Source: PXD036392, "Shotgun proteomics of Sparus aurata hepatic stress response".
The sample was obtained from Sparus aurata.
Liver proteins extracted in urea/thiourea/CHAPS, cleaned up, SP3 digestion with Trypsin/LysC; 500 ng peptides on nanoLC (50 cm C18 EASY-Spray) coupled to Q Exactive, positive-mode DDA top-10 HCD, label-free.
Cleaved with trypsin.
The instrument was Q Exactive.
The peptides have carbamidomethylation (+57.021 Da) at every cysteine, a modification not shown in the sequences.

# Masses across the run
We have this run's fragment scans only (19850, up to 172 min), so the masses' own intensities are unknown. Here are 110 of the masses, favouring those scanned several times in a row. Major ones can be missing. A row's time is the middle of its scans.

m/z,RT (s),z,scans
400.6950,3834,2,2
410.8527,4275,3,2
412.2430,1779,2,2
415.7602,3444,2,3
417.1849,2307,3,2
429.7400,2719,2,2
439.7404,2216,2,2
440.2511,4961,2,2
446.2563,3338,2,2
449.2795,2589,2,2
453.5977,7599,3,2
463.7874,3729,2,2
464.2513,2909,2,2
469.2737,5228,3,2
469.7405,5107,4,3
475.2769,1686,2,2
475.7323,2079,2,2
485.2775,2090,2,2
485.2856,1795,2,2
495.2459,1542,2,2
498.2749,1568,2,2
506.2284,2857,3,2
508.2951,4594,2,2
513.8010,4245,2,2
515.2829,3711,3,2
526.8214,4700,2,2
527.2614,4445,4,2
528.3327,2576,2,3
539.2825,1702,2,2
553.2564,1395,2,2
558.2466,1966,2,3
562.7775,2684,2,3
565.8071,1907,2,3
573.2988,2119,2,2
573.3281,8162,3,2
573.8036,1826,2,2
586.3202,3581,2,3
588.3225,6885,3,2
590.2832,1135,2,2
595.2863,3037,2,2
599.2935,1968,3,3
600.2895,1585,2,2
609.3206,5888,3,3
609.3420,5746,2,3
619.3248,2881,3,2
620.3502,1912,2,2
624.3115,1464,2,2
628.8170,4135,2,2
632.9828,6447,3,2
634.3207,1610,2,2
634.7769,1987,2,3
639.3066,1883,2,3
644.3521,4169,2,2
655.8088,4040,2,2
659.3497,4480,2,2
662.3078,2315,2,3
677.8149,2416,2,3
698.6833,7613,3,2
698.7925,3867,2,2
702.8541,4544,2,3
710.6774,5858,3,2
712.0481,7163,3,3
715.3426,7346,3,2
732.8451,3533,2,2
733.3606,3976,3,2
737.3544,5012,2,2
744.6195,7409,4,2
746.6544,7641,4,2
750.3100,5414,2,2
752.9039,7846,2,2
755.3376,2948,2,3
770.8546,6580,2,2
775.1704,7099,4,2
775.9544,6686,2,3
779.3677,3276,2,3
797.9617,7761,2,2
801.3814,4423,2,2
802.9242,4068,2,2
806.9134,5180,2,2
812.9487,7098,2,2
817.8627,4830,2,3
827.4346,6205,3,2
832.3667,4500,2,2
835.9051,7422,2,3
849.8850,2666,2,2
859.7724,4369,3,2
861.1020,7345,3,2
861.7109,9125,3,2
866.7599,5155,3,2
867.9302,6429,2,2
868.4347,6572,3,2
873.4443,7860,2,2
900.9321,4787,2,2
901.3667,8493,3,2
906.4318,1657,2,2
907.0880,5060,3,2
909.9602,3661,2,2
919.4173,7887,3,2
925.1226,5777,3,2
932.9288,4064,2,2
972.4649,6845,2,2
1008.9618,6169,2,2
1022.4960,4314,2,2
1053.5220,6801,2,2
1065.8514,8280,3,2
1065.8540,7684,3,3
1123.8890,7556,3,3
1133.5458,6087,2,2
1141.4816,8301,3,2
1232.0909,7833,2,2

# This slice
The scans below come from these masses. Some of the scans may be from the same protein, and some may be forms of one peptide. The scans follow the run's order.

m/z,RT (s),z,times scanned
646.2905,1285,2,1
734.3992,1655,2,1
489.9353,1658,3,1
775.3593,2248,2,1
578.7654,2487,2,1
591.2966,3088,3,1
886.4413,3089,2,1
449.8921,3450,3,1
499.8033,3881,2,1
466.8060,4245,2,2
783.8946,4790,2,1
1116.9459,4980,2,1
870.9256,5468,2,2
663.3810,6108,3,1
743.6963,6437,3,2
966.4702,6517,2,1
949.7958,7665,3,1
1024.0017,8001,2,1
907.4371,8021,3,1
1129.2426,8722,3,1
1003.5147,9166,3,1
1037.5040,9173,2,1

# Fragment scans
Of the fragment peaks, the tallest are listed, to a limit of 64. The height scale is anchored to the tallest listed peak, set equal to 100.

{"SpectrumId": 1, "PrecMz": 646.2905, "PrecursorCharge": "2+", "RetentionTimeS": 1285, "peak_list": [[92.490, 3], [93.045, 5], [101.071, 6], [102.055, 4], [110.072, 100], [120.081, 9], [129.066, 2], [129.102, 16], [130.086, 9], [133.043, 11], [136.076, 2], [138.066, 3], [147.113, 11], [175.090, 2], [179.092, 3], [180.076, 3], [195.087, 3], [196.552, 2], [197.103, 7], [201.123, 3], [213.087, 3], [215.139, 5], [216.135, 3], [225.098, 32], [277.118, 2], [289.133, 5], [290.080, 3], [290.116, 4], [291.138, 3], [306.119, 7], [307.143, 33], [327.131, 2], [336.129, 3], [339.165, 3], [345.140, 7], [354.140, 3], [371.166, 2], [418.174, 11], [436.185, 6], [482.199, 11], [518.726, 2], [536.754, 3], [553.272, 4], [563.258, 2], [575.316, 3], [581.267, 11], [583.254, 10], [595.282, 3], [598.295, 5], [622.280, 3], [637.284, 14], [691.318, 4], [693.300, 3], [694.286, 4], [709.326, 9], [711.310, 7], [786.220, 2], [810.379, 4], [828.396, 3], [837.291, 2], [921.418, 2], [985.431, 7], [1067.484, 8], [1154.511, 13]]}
Top hit: HSEQVQFECK, probability 0.99
From: Sushi domain-containing protein (A0A671VP38)
Peak assignments: 110.07 (H immonium), 307.14 (y2), 225.10 (b2), 129.10 (y1-H2O), 637.28 (prec-H2O 2+), 1154.51 (y9), 147.11 (y1), 581.27 (b5), 482.20 (b4), 133.04 (C(cam) immonium), 418.17 (y3-H2O), 583.25 (y4), 130.09 (y1-NH3), 120.08 (F immonium), 709.33 (b6), 1067.48 (y8), 711.31 (y5), 345.14 (int. SEQ), 197.10 (a2), 985.43 (b8), 436.19 (y3), 101.07 (Q immonium), 289.13 (y2-H2O), 691.32 (b6-H2O), 694.29 (y5-NH3), 810.38 (y6), 553.27 (a5), 290.12 (y2-NH3), 102.06 (E immonium), 354.14 (b3), 336.13 (b3-H2O), 693.30 (y5-H2O), 291.14 (b5 2+), 290.08 (int. EC), 563.26 (b5-H2O), 921.42 (y7-NH3), 327.13 (int. SEQ-H2O), 277.12 (int. FE)

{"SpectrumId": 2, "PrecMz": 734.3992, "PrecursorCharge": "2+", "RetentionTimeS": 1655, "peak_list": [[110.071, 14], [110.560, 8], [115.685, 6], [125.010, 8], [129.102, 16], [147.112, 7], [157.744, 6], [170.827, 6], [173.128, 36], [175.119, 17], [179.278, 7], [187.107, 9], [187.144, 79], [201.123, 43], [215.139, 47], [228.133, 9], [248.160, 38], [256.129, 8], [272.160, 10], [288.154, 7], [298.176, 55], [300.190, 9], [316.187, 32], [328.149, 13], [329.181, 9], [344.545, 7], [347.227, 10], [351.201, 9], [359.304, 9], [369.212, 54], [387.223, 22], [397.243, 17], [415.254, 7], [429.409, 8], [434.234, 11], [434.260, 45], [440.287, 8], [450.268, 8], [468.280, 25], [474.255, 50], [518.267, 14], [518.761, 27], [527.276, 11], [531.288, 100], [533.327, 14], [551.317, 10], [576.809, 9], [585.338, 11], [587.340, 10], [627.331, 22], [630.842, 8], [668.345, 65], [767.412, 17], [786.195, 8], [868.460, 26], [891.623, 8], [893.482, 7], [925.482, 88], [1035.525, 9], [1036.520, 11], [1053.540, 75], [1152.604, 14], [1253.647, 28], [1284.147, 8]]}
Top hit: TITVQGTVHPSATR, probability 0.99
From: Galectin (LOC115574269, A0A671VTX0)
Peak assignments: 531.29 (y5), 925.48 (y9), 187.14 (a2), 1053.54 (y10), 668.35 (y6), 298.18 (b3-H2O), 215.14 (b2), 201.12 (int. TV), 173.13 (int. TV-CO), 316.19 (b3), 1253.65 (y12), 518.76 (y10-NH3 2+), 868.46 (y8), 627.33 (y12 2+), 397.24 (b4-H2O), 175.12 (y1), 767.41 (y7), 1152.60 (y11), 110.07 (H immonium), 518.27 (y10-H2O 2+), 1036.52 (y10-NH3), 527.28 (y10 2+), 434.23 (y4), 228.13 (int. VQ), 576.81 (y11 2+), 1035.53 (y10-H2O), 329.18 (int. TVQ), 256.13 (int. PSA), 415.25 (b4)

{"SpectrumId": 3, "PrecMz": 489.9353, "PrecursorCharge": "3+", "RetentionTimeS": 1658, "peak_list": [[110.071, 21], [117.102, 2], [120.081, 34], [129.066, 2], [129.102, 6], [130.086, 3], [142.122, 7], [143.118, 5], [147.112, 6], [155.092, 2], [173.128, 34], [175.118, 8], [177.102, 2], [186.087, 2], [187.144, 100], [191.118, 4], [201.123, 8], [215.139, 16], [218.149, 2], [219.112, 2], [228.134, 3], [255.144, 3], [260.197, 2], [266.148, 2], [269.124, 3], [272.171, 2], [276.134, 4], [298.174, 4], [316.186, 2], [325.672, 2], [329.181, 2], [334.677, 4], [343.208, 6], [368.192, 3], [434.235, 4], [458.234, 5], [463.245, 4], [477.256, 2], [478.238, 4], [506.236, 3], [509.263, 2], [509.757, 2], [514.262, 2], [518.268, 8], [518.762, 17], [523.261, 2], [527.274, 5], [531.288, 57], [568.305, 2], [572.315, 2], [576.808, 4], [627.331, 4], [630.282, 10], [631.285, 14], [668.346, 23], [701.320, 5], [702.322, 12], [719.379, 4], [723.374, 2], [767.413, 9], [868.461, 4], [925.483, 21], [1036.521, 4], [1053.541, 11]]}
Same neutral mass as scan 2, in a different charge state and at about the same time. Shared peaks include that scan's y6, y7, y8, y9, y10, y10 2+, y11 2+ and y12 2+.
Top hit: TITVQGTVHPSATR, probability 0.99
From: Galectin (LOC115574269, A0A671VTX0)
Peak assignments: 187.14 (a2), 531.29 (y5), 173.13 (int. TV-CO), 668.35 (y6), 925.48 (y9), 110.07 (H immonium), 518.76 (y10-NH3 2+), 215.14 (b2), 1053.54 (y10), 767.41 (y7), 201.12 (int. TV), 518.27 (y10-H2O 2+), 175.12 (y1), 527.27 (y10 2+), 627.33 (y12 2+), 868.46 (y8), 434.24 (y4), 334.68 (y6 2+), 298.17 (b3-H2O), 576.81 (y11 2+), 463.25 (y9 2+), 1036.52 (y10-NH3), 228.13 (int. VQ), 325.67 (y6-H2O 2+), 316.19 (b3), 186.09 (int. QG), 514.26 (y5-NH3), 329.18 (int. TVQ), 266.15 (y5 2+)

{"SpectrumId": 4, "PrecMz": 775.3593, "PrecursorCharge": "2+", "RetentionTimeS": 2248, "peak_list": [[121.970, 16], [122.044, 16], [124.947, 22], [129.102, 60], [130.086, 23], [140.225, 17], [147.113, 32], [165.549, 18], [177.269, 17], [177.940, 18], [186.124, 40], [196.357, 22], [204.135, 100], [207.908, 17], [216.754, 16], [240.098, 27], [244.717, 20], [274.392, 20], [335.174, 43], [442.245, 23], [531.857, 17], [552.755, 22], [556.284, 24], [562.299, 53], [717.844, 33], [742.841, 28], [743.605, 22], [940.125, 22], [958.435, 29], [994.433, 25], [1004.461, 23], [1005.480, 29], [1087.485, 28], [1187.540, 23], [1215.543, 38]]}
Top hit: DNGIRPSSMEQMGK, probability 0.99
From: Trifunctional enzyme subunit beta, mitochondrial (HADHB, A0A671VLM2)
Peak assignments: 204.14 (y2), 129.10 (y1-H2O), 335.17 (y3), 186.12 (y2-H2O), 1215.54 (b11), 717.84 (y13 2+), 147.11 (y1), 958.44 (b9), 1087.49 (b10), 994.43 (y9), 556.28 (b5), 130.09 (y1-NH3), 1187.54 (a11)

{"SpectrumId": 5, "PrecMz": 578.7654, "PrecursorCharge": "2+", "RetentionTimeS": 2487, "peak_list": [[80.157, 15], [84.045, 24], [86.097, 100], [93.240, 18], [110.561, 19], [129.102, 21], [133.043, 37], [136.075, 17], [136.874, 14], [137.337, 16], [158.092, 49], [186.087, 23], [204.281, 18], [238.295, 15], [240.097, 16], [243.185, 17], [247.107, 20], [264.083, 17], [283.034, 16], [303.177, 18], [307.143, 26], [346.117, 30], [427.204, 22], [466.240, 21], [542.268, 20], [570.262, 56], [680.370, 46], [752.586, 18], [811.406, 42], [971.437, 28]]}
Top hit: NACMTLYQR, probability 0.99
From: Xanthine dehydrogenase/oxidase (LOC115577014, A0A671YSL1)
Peak assignments: 86.10 (L/I immonium), 158.09 (a2), 680.37 (y5), 811.41 (y6), 133.04 (C(cam) immonium), 346.12 (b3), 971.44 (y7), 84.05 (Q-NH3 immonium), 186.09 (b2), 466.24 (y3), 303.18 (y2), 136.08 (Y immonium)

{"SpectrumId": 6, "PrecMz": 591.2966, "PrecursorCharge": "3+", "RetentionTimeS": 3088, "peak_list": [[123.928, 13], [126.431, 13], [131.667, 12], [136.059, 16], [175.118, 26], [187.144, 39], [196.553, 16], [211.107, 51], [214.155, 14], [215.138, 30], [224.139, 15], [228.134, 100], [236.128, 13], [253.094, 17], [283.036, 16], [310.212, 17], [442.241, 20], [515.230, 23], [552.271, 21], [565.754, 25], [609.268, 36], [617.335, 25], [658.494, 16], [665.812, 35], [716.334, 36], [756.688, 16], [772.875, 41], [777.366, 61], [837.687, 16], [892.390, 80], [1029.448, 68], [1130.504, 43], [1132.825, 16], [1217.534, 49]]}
Top hit: VQITLSTHDCGGLSQR, probability 0.99
From: Pterin-4-alpha-carbinolamine dehydratase (PCBD1, A0A671XME6)
Peak assignments: 228.13 (b2), 892.39 (y8), 1029.45 (y9), 777.37 (y7), 211.11 (b2-NH3), 1217.53 (y11), 1130.50 (y10), 772.88 (y14 2+), 187.14 (int. IT-CO), 716.33 (y13 2+), 609.27 (y11 2+), 665.81 (y12 2+), 215.14 (int. IT), 175.12 (y1), 565.75 (y10 2+), 617.34 (y6), 515.23 (y9 2+), 253.09 (int. HD)

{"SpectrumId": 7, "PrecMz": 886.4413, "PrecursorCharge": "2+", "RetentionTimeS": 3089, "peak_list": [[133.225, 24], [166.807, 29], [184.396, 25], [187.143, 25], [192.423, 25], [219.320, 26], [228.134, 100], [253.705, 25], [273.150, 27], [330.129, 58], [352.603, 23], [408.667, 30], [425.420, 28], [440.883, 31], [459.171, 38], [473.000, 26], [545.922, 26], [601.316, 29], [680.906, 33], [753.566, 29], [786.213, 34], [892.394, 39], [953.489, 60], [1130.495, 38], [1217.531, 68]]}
The same neutral mass as scan 6, at another charge and at about the same time. The peaks in common include scan 6's b2, y8, y10 and y11.
Top hit: VQITLSTHDCGGLSQR, probability 0.90
From: Pterin-4-alpha-carbinolamine dehydratase (PCBD1, A0A671XME6)
Peak assignments: 228.13 (b2), 1217.53 (y11), 892.39 (y8), 1130.50 (y10)

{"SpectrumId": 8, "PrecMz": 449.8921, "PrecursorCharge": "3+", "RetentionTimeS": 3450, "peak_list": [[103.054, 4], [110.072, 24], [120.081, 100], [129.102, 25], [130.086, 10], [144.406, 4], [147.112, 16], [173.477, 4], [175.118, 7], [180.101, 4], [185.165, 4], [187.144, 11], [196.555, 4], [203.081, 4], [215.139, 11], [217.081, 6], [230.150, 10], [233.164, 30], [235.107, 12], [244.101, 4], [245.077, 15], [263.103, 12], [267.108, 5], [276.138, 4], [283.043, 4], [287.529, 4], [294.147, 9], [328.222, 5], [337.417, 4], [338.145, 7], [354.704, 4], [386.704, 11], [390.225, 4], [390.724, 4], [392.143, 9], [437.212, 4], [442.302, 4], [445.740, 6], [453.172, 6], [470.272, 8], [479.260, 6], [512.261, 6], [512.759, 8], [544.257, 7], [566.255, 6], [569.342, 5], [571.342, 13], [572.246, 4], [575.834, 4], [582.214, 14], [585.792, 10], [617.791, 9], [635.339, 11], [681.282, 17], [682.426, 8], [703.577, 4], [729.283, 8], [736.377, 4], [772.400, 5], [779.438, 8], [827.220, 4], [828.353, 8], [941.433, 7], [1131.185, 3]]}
Top hit: LFDEAHEVIM[+15.9949]K, probability 0.99
From: glutathione transferase (gstt1a, A0A671X715)
Peak assignments: 120.08 (F immonium), 233.16 (a2), 129.10 (y1-H2O), 110.07 (H immonium), 147.11 (y1), 571.34 (y5-CH4SO), 386.70 (y6 2+), 635.34 (y5), 230.15 (y2-CH4SO), 585.79 (y10-CH4SO 2+), 130.09 (y1-NH3), 617.79 (y10 2+), 294.15 (y2), 392.14 (int. FDE), 512.76 (y9-CH4SO 2+ M+1), 779.44 (y7-CH4SO), 941.43 (b8), 338.15 (int. EAH), 544.26 (y9 2+), 512.26 (y9-CH4SO 2+), 453.17 (int. DEAH), 479.26 (int. HEVI), 772.40 (y6), 354.70 (y6-CH4SO 2+), 442.30 (y4-CH4SO), 276.14 (y2-H2O), 437.21 (int. AHEV)

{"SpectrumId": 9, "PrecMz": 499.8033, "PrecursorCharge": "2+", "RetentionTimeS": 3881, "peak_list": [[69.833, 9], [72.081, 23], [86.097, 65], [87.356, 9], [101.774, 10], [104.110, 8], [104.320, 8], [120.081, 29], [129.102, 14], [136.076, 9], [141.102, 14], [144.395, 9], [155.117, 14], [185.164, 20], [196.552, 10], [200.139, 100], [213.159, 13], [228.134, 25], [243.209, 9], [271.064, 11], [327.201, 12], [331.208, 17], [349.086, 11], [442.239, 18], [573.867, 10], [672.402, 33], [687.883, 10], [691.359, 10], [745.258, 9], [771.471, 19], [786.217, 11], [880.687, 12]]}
Top hit: NIVLVEGVR, probability 0.90
From: Trifunctional enzyme subunit beta, mitochondrial (HADHB, A0A671VLM2)
Peak assignments: 200.14 (a2), 86.10 (L/I immonium), 672.40 (y6), 228.13 (b2), 72.08 (V immonium), 185.16 (int. IV-CO), 771.47 (y7), 442.24 (y4-H2O), 331.21 (y3), 213.16 (int. IV), 327.20 (b3)

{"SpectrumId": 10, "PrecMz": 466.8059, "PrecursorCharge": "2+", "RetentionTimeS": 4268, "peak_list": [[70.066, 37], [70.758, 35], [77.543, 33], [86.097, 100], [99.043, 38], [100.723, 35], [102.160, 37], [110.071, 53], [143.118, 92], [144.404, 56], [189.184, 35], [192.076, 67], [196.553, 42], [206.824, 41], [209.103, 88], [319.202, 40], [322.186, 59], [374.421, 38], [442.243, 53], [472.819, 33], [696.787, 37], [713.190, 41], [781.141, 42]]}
Top hit: AHLLPLLR, probability 0.75
From: Pterin-4-alpha-carbinolamine dehydratase (PCBD1, A0A671XME6), if the peptide is right
Peak assignments: 86.10 (L/I immonium), 209.10 (b2), 322.19 (b3), 110.07 (H immonium), 70.07 (P immonium)

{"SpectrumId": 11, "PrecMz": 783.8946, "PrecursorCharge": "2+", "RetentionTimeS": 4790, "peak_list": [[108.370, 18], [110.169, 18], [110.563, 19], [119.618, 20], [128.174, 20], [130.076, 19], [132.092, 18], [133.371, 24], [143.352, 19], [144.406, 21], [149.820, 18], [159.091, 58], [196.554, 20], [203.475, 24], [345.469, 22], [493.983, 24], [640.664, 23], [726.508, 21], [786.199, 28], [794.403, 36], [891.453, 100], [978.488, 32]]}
Top hit: LTWSTSPPSTNTFK, probability 0.60
From: Ig-like domain-containing protein (A0A671WZM5), if the peptide is right
Peak assignments: 891.45 (y8), 159.09 (W immonium), 794.40 (y7), 978.49 (y9)

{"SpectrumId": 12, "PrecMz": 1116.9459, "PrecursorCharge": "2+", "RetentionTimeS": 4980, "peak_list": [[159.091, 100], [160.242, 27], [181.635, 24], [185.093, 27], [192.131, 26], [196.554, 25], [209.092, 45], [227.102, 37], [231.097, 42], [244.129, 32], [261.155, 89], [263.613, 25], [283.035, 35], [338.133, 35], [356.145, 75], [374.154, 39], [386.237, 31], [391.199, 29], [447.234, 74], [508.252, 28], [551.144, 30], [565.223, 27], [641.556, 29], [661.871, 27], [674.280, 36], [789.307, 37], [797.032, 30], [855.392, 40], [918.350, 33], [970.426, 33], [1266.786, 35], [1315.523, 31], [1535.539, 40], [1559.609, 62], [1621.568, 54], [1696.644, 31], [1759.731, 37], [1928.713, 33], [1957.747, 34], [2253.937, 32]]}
Top hit: [+42.0106]-TTEYHDETEDDSSSFWNK, probability 0.99
From: C-type lectin domain family 10 member A (CLEC10A, A0A0E3EKP6)
Peak assignments: 159.09 (W immonium), 261.16 (y2), 356.15 (b3-H2O), 447.23 (y3), 1559.61 (y13), 1621.57 (b14-H2O), 231.10 (int. TE), 855.39 (y7), 374.15 (b3), 227.10 (b2-H2O), 789.31 (b6), 674.28 (b5), 918.35 (b7), 970.43 (y8), 244.13 (y2-NH3), 1696.64 (y14), 1315.52 (y11)

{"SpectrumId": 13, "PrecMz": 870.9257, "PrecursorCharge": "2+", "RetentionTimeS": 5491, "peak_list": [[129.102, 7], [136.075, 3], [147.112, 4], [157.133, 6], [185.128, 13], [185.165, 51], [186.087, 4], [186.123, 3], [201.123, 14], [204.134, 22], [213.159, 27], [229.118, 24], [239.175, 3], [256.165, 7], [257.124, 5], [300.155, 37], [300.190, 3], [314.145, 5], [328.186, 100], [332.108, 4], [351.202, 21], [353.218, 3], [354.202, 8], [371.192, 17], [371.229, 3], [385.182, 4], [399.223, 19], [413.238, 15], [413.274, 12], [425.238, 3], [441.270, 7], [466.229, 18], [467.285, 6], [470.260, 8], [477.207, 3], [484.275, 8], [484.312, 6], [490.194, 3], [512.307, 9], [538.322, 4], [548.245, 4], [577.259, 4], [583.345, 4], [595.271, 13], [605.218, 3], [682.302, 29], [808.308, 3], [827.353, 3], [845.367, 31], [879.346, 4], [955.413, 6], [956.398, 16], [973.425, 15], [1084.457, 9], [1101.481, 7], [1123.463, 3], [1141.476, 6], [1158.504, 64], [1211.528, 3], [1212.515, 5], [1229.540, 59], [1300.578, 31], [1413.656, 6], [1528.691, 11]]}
Top hit: LVDLAAGQQYSEDFGK, probability 0.99
From: glutathione transferase (gstt1a, A0A671X715)
Peak assignments: 328.19 (b3), 1158.50 (y10), 1229.54 (y11), 185.17 (a2), 300.16 (int. DLA), 1300.58 (y12), 845.37 (y7), 682.30 (y6), 213.16 (b2), 229.12 (int. DL), 204.13 (y2), 351.20 (y3), 399.22 (int. VDLA), 466.23 (y4), 371.19 (int. DLAA), 956.40 (y8-NH3), 973.43 (y8), 201.12 (int. DL-CO), 185.13 (int. LA), 595.27 (y5), 413.27 (a4), 1528.69 (y14), 512.31 (b5), 1084.46 (y9-NH3), 441.27 (b4), 129.10 (y1-H2O), 1101.48 (y9), 256.17 (int. LAA), 955.41 (y8-H2O), 157.13 (int. LA-CO), 1141.48 (y10-NH3), 1413.66 (y13), 484.31 (a5), 1212.52 (y11-NH3), 257.12 (int. QQ), 314.15 (int. GQQ), 147.11 (y1), 186.09 (int. GQ), 332.11 (int. SED), 577.26 (y5-H2O), 385.18 (int. AGQQ), 583.35 (b6), 186.12 (y2-H2O), 827.35 (y7-H2O), 1211.53 (y11-H2O), 477.21 (int. GQQY), 300.19 (a3), 136.08 (Y immonium)

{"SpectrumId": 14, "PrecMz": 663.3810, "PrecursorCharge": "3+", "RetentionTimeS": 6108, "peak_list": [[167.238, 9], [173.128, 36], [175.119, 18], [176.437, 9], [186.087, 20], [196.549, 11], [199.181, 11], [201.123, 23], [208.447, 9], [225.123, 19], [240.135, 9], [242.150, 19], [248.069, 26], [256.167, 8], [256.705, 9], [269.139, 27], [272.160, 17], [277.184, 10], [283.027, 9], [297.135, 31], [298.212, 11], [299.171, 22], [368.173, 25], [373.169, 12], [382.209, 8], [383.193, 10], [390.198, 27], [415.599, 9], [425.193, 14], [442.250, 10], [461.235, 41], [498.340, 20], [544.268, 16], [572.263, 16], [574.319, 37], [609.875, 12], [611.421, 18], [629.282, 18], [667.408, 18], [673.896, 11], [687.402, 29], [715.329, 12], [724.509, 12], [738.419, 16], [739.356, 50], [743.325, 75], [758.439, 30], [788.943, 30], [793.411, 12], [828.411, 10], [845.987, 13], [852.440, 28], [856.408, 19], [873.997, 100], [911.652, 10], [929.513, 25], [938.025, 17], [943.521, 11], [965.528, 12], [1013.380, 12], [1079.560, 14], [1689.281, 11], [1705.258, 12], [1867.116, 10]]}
Top hit: IQGLTEEERAHLLPLLR, probability 0.99
From: Pterin-4-alpha-carbinolamine dehydratase (PCBD1, A0A671XME6)
Peak assignments: 874.00 (y15 2+), 788.94 (y13 2+), 929.51 (y16-NH3 2+), 299.17 (b3), 498.34 (y4), 242.15 (b2), 225.12 (b2-NH3), 175.12 (y1), 611.42 (y5), 938.03 (y16 2+), 272.16 (int. GLT), 738.42 (y12 2+), 724.51 (y6), 673.90 (y11 2+)

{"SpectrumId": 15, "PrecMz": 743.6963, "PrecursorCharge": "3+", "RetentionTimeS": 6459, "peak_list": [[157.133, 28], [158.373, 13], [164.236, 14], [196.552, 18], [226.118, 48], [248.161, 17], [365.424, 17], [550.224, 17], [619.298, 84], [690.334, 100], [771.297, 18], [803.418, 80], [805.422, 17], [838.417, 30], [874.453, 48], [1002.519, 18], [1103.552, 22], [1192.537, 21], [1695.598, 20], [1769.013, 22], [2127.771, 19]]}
Top hit: NKPQPSMDDITQALAGNLCR, probability 0.90
From: Xanthine dehydrogenase/oxidase (LOC115577014, A0A671YSL1)
Peak assignments: 690.33 (y6), 619.30 (y5), 803.42 (y7), 226.12 (b2-NH3), 874.45 (y8), 1103.55 (y10), 1002.52 (y9)

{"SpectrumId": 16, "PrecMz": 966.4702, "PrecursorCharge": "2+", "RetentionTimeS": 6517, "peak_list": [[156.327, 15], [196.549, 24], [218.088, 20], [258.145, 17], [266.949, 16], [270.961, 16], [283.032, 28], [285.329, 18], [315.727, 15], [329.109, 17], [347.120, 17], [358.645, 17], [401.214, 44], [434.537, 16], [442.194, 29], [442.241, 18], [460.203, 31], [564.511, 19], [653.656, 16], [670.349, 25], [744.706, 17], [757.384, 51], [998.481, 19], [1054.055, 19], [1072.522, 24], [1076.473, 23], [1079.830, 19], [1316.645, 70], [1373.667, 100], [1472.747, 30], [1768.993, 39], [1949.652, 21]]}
Top hit: SDSGLVGPFSLDSPATPER, probability 0.90
From: Xanthine dehydrogenase/oxidase (LOC115577014, A0A671YSL1)
Peak assignments: 1373.67 (y13), 1316.65 (y12), 757.38 (y7), 401.21 (y3), 460.20 (b5), 1472.75 (y14), 442.19 (b5-H2O), 670.35 (y6), 1072.52 (y10), 258.15 (int. SGL), 329.11 (b4-H2O), 347.12 (b4)

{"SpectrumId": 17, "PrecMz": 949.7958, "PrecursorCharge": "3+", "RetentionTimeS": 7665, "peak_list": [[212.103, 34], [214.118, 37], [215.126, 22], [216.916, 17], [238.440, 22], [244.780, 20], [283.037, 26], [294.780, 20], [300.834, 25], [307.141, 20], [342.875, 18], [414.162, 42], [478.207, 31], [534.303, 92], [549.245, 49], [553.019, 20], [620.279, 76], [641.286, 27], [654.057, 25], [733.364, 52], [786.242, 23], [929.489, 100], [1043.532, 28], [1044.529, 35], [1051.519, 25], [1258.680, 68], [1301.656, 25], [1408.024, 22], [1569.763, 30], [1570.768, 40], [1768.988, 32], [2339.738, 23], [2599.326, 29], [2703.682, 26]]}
Top hit: NVASLGGNIMSAYPNSDLNPVLAAGNCK, probability 0.90
From: Xanthine dehydrogenase/oxidase (LOC115577014, A0A671YSL1)
Peak assignments: 929.49 (y9), 620.28 (y6), 733.36 (y7), 549.25 (y5), 414.16 (int. PNSD), 1570.77 (y15 M+1), 214.12 (b2), 1044.53 (b11), 478.21 (y4), 1569.76 (y15), 1043.53 (y10), 641.29 (int. PNSDLN), 307.14 (y2)

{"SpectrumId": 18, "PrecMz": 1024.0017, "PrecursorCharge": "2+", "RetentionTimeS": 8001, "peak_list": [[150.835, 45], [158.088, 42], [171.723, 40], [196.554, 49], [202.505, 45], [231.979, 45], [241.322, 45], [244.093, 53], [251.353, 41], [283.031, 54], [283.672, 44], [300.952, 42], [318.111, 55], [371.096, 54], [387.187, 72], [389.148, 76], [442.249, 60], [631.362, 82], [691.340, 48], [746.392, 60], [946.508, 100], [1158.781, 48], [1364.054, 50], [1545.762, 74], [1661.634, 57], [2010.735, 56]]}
Top hit: MDAAIEDLNQSLN[+0.9840]LLEEK, probability 0.90
From: glutathione transferase (gstt1a, A0A671X715)
Peak assignments: 946.51 (y8), 631.36 (y5), 389.15 (b4), 1545.76 (y13), 387.19 (y3-H2O), 746.39 (y6), 318.11 (b3)

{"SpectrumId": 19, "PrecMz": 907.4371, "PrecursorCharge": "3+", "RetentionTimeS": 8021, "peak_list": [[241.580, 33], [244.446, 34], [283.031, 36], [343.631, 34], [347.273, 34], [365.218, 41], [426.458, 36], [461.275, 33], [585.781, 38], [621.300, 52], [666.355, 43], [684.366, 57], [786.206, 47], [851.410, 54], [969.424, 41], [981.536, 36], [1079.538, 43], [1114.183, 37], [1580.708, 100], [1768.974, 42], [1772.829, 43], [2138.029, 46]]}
Top hit: QASVGAGIPYPVPAWSCQMVCGSGLK, probability 0.60
From: Acetyl-CoA acetyltransferase 2 (ACAT2, A0A671V261), if the peptide is right
Peak assignments: 1580.71 (y14), 684.37 (b8), 851.41 (y8), 621.30 (y6), 666.36 (b8-H2O), 365.22 (int. PVPA), 461.28 (y5)

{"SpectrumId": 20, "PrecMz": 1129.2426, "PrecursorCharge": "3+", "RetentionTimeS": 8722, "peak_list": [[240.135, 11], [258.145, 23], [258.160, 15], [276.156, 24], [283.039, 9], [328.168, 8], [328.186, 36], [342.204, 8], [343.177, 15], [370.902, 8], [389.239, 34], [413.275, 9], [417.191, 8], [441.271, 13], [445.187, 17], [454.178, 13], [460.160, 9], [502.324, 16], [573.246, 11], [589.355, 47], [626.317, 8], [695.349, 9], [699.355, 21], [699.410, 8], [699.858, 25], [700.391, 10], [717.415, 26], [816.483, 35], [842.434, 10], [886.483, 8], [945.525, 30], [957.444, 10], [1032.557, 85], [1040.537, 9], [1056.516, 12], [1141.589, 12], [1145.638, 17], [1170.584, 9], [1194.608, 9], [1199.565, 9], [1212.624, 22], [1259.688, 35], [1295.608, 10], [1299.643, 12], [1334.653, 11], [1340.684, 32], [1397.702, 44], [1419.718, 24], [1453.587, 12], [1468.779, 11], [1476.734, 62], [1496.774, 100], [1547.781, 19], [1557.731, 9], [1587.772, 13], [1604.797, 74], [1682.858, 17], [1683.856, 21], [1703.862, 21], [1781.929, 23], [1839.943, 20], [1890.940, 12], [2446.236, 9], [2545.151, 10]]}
Top hit: VVELFDVTHTAQGVWVGAGCNLSEVQSLLEK, probability 0.99
From: Xanthine dehydrogenase/oxidase (LOC115577014, A0A671YSL1)
Peak assignments: 1496.77 (b14), 1032.56 (y9), 1604.80 (y15), 1476.73 (y13), 589.36 (y5), 1397.70 (b13), 328.19 (b3), 1259.69 (y11), 816.48 (y7), 389.24 (y3), 1340.68 (b12), 945.53 (y8), 717.42 (y6), 699.86 (b13 2+ M+1), 276.16 (y2), 1419.72 (y12), 1781.93 (b16), 258.15 (y2-H2O), 1212.62 (b11), 699.36 (b13 2+), 1683.86 (b15 M+1), 1703.86 (y16), 1547.78 (y14), 1682.86 (b15), 1145.64 (y10), 445.19 (int. GCNL), 502.32 (y4), 343.18 (int. GVW), 1587.77 (y15-NH3), 441.27 (b4), 1141.59 (b10), 1468.78 (a14), 700.39 (y6-NH3), 1194.61 (b11-H2O), 1040.54 (b9), 413.28 (a4), 699.41 (y6-H2O), 342.20 (int. VEL)

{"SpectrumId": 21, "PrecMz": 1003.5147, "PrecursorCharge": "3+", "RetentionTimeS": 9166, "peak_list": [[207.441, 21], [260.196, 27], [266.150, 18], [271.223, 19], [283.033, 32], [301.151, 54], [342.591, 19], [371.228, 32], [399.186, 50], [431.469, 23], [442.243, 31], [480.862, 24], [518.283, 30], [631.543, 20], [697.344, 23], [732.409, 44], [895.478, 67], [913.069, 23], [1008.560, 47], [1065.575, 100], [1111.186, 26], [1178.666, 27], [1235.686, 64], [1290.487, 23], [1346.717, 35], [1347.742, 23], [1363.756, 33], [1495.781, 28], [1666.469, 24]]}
Top hit: SVNPSVDIGQIEGAFMQGLGLYTLEELK, probability 0.90
From: Xanthine dehydrogenase/oxidase (LOC115577014, A0A671YSL1)
Peak assignments: 1065.58 (y9), 895.48 (y7), 1235.69 (y11), 301.15 (b3), 399.19 (int. PSVD), 1008.56 (y8), 732.41 (y6), 1346.72 (y12-NH3), 1363.76 (y12), 371.23 (y3-H2O), 518.28 (y4), 1178.67 (y10), 260.20 (y2)

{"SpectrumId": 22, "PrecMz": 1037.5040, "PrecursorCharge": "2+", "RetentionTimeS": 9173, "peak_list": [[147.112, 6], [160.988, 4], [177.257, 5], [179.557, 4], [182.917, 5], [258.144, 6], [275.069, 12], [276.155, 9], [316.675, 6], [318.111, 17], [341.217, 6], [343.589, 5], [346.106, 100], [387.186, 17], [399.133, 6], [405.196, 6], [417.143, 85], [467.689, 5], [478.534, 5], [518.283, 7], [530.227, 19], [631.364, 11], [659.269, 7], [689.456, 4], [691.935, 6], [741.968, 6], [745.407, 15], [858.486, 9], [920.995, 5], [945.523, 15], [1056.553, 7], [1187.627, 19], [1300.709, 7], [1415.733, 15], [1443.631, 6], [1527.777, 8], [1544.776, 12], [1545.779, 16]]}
Top hit: [+27.9949]-MDAAIEDLNQSLNLLEEK, probability 0.90
From: glutathione transferase (gstt1a, A0A671X715)
Peak assignments: 346.11 (b3), 417.14 (b4), 530.23 (b5), 1187.63 (y10), 387.19 (y3-H2O), 318.11 (a3), 1545.78 (y13 M+1), 745.41 (y6), 1415.73 (y12), 945.52 (y8), 275.07 (b2), 1544.78 (y13), 631.36 (y5), 276.16 (y2), 858.49 (y7), 659.27 (b6), 1300.71 (y11), 518.28 (y4), 1056.55 (y9-NH3), 258.14 (y2-H2O), 341.22 (int. LNL), 1443.63 (b13), 147.11 (y1), 405.20 (y3), 399.13 (b4-H2O)

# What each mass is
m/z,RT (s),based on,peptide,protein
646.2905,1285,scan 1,HSEQVQFECK,Sushi domain-containing protein (A0A671VP38)
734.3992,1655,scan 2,TITVQGTVHPSATR,Galectin (A0A671VTX0)
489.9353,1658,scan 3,TITVQGTVHPSATR,Galectin (A0A671VTX0)
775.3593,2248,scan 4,DNGIRPSSMEQMGK,HADHB
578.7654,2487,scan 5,NACMTLYQR,Xanthine dehydrogenase/oxidase (A0A671YSL1)
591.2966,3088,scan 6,VQITLSTHDCGGLSQR,PCBD1
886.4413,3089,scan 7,VQITLSTHDCGGLSQR,PCBD1
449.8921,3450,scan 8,LFDEAHEVIM[+15.9949]K,gstt1a
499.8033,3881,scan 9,NIVLVEGVR,HADHB
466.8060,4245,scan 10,AHLLPLLR (uncertain),"PCBD1, if the peptide is right"
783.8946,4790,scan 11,LTWSTSPPSTNTFK (uncertain),"Ig-like domain-containing protein (A0A671WZM5), if the peptide is right"
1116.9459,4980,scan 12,[+42.0106]-TTEYHDETEDDSSSFWNK,CLEC10A
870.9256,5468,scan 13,LVDLAAGQQYSEDFGK,gstt1a
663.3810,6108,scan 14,IQGLTEEERAHLLPLLR,PCBD1
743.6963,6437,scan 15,NKPQPSMDDITQALAGNLCR,Xanthine dehydrogenase/oxidase (A0A671YSL1)
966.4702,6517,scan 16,SDSGLVGPFSLDSPATPER,Xanthine dehydrogenase/oxidase (A0A671YSL1)
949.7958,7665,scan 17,NVASLGGNIMSAYPNSDLNPVLAAGNCK,Xanthine dehydrogenase/oxidase (A0A671YSL1)
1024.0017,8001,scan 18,MDAAIEDLNQSLN[+0.9840]LLEEK,gstt1a
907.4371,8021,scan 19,QASVGAGIPYPVPAWSCQMVCGSGLK (uncertain),"ACAT2, if the peptide is right"
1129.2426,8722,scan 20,VVELFDVTHTAQGVWVGAGCNLSEVQSLLEK,Xanthine dehydrogenase/oxidase (A0A671YSL1)
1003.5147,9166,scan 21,SVNPSVDIGQIEGAFMQGLGLYTLEELK,Xanthine dehydrogenase/oxidase (A0A671YSL1)
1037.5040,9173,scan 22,[+27.9949]-MDAAIEDLNQSLNLLEEK,gstt1a

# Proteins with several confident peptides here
- Scans 4 and 9: 2 peptides of Trifunctional enzyme subunit beta, mitochondrial (HADHB, A0A671VLM2). These scans cover residues 52-60 and 287-300 of its 483 residues.
- Scans 5, 15, 16, 17, 20 and 21: 6 peptides of Xanthine dehydrogenase/oxidase (LOC115577014, A0A671YSL1). These scans cover residues 124-143, 280-310, 340-367, 1093-1101, 1186-1213 and 1284-1302 of its 1330 residues.
- Scans 6, 7 and 14: 2 peptides of Pterin-4-alpha-carbinolamine dehydratase (PCBD1, A0A671XME6). These scans cover residues 8-24 and 76-91 of its 105 residues. Scan 10 may belong here too.
- Scans 8, 13, 18 and 22: 3 peptides of glutathione transferase (gstt1a, A0A671X715). These scans cover residues 70-85, 173-190 and 246-256 of its 282 residues.